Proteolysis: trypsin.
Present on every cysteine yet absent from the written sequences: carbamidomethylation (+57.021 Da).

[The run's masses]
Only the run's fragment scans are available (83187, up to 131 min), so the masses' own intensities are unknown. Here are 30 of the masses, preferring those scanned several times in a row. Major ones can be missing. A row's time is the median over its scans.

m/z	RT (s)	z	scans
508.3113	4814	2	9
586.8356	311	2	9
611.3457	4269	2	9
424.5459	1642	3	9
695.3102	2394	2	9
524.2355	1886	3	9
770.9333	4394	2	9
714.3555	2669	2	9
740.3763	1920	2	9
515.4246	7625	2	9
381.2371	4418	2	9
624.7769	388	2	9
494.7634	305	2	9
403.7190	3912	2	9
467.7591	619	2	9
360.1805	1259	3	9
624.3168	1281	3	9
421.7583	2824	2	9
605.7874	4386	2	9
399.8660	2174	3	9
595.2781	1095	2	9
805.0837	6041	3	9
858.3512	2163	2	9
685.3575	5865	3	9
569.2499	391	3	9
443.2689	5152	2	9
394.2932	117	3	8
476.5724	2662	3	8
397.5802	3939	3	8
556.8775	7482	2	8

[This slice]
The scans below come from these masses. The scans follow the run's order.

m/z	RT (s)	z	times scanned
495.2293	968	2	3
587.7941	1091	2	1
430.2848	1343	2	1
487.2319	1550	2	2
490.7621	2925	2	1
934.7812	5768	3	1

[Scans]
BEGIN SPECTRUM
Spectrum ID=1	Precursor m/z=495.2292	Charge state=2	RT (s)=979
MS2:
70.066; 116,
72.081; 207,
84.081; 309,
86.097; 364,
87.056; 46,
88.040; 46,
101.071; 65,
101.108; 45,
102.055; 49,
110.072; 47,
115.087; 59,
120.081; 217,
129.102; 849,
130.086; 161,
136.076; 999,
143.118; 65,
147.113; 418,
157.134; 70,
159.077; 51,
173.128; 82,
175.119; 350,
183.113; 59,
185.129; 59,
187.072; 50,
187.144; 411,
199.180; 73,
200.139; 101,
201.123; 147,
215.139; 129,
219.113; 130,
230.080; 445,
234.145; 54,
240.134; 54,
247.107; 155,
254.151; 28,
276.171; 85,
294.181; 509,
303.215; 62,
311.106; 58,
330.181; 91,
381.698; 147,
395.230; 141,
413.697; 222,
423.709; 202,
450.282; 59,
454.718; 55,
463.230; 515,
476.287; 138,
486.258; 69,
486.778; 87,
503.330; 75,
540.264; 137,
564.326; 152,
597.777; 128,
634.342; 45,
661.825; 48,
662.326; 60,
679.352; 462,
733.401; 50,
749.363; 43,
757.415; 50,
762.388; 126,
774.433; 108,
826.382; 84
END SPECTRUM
Sequences that fit:
* YM[Oxidation]DNFKR, confident
Peak identities: 84.081 imm K-NH3, 87.056 imm N, 88.040 imm D, 101.108 imm K, 120.081 imm F, 136.076 imm Y, 175.119 y1, 247.107 b2-CH4SO, 303.215 y2, 311.106 b2, 381.698 y6-CH4SO²⁺, 413.697 y6²⁺, 450.282 y3, 463.230 prec-CH4SO²⁺, 564.326 y4, 662.326 y5-NH3, 679.352 y5, 762.388 y6-CH4SO, 826.382 y6

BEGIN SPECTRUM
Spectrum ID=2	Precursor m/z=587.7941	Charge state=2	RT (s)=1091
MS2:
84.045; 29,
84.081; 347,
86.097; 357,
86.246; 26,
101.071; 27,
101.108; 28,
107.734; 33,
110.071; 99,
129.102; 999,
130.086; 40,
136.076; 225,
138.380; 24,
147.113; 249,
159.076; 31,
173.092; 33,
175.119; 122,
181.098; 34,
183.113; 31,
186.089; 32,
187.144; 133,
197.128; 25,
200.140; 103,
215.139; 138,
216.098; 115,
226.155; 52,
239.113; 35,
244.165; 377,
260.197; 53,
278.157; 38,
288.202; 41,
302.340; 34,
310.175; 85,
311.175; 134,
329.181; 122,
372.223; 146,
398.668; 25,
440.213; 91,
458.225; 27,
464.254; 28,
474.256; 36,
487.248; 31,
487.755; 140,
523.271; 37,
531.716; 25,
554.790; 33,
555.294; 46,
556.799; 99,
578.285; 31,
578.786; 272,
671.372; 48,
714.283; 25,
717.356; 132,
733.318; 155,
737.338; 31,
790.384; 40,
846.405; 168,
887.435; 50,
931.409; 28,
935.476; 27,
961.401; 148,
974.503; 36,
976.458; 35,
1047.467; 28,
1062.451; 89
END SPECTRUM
Sequences that fit:
* EAKEMVDGAPK, confident
Peak identities: 84.045 imm E-H2O, 84.081 imm K-NH3, 101.108 imm K, 129.102 y1-H2O, 130.086 y1-NH3, 147.113 y1, 173.092 a2, 226.155 y2-H2O, 244.165 y2, 311.175 b3-H2O, 329.181 b3, 372.223 y4, 440.213 b4-H2O, 458.225 b4, 487.248 y5, 487.755 y9²⁺, 523.271 y10²⁺, 578.786 prec-H2O²⁺, 717.356 y7, 846.405 y8, 931.409 b9, 974.503 y9

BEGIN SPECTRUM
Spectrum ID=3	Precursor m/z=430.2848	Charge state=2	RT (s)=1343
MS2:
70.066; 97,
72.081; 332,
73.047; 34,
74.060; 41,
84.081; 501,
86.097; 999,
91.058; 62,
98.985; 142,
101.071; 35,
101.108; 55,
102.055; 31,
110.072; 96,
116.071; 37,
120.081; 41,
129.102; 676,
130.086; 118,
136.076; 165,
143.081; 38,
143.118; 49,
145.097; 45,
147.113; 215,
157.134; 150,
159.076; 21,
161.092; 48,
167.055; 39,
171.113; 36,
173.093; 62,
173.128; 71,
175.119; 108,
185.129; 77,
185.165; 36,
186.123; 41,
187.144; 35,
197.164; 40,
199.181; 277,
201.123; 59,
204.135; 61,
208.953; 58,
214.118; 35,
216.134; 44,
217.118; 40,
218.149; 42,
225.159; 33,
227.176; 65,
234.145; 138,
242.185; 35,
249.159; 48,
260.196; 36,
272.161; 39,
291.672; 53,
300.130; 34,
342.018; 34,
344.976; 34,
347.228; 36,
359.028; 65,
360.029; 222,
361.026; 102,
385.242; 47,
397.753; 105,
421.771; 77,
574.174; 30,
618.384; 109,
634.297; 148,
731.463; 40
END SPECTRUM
Sequences that fit:
* KLTAVISK, probable
Peak identities: 72.081 imm V, 74.060 imm T, 84.081 imm K-NH3, 86.097 imm L/I, 101.108 a1, 129.102 y1-H2O, 130.086 y1-NH3, 147.113 y1, 216.134 y2-H2O, 217.118 y2-NH3, 225.159 b2-NH3, 234.145 y2, 242.185 b2, 272.161 int. TAV, 347.228 y3, 385.242 int. LTAV, 421.771 prec-NH3²⁺, 618.384 y6, 731.463 y7

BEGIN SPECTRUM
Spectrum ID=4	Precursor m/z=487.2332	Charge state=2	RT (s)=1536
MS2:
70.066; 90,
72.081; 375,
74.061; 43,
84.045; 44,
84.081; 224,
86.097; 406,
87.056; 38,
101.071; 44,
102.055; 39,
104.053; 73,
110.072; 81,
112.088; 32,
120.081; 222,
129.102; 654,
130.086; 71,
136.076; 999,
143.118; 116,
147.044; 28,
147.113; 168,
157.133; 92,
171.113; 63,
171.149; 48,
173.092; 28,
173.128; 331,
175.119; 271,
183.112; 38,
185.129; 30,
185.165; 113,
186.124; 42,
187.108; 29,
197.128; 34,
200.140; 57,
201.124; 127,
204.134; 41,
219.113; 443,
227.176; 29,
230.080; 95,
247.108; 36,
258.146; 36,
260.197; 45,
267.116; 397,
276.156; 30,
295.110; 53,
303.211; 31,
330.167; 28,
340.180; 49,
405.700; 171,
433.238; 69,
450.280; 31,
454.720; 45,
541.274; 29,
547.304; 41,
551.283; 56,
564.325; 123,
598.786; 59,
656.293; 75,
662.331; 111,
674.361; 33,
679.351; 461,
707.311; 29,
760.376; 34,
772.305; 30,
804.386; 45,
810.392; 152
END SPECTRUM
Against scan 1, this peptide measures about 15.99 Da lighter. Recurring here: scan 1's y1, y2, y3, y4 and y5. Shifted by that mass, divided by the ion's charge: that scan's b2 to 295.110, y6 to 810.392, y6²⁺ to 405.700.
Sequences that fit:
* YMDNFKR, confident
Peak identities: 84.081 imm K-NH3, 87.056 imm N, 104.053 imm M, 112.088 imm R-NH3, 120.081 imm F, 136.076 imm Y, 175.119 y1, 267.116 a2, 295.110 b2, 303.211 y2, 340.180 y5²⁺, 405.700 y6²⁺, 450.280 y3, 547.304 y4-NH3, 564.325 y4, 662.331 y5-NH3, 679.351 y5, 810.392 y6

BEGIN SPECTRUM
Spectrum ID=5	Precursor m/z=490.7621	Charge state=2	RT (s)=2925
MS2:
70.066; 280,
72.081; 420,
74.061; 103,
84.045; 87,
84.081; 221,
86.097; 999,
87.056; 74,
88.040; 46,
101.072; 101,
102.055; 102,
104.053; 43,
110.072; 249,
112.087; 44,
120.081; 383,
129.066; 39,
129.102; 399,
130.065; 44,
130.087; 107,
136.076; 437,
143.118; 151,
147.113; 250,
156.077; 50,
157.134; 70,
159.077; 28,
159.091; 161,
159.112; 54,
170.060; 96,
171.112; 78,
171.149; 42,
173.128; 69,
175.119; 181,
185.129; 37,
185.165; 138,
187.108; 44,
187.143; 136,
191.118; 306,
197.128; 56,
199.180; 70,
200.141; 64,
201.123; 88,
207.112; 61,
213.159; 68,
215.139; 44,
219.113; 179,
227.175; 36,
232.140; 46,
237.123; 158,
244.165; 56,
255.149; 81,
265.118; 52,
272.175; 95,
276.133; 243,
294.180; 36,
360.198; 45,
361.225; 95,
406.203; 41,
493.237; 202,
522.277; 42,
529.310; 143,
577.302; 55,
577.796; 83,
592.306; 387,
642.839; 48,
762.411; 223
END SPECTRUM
Sequences that fit:
* AFGIVSSSGR, confident
Peak identities: 72.081 imm V, 86.097 imm L/I, 112.087 imm R-NH3, 120.081 imm F, 143.118 int. GI-CO, 159.112 int. VS-CO, 171.112 int. GI, 175.119 y1, 185.165 int. IV-CO, 187.108 int. VS, 191.118 a2, 213.159 int. IV, 219.113 b2, 232.140 y2, 276.133 b3, 406.203 y4, 493.237 y5, 592.306 y6, 762.411 y8

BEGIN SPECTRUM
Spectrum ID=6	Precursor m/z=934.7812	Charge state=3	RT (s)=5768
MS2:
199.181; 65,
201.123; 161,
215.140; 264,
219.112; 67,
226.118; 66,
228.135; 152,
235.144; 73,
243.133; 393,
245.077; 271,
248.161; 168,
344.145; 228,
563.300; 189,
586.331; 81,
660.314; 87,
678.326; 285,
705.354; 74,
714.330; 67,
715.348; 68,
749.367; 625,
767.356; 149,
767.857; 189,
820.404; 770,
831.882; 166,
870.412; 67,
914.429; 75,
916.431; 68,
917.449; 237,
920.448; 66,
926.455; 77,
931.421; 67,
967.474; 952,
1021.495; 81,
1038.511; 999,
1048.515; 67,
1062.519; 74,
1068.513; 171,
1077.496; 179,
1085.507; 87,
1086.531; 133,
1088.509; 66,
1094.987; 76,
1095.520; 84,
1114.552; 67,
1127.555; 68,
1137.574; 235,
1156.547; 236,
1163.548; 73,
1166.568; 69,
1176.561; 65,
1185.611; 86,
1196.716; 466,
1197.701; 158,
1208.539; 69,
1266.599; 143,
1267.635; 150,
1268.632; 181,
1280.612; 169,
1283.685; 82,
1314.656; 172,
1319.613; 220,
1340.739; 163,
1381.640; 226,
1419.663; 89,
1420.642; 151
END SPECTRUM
Sequences that fit:
* LEAGEDVDKQAYVDEVAFAADDTVTK as its M+3 isotope, confident
Peak identities: 201.123 int. TV, 215.140 a2, 219.112 int. AF, 243.133 b2, 245.077 int. ED, 248.161 y2, 344.145 int. EDV, 563.300 y5, 660.314 b12²⁺, 678.326 y6, 714.330 b7, 749.367 y7, 767.356 b14²⁺, 767.857 b14²⁺ isotope, 820.404 y8, 831.882 b15²⁺, 967.474 y9, 1021.495 y10-NH3, 1038.511 y10, 1085.507 b10, 1137.574 y11, 1156.547 b11, 1319.613 b12, 1381.640 y13

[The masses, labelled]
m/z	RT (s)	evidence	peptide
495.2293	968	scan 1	YM[Oxidation]DNFKR
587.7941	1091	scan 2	EAKEMVDGAPK
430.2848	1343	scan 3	KLTAVISK
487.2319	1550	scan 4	YMDNFKR
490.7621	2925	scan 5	AFGIVSSSGR
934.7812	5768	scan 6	LEAGEDVDKQAYVDEVAFAADDTVTK as its M+3 isotope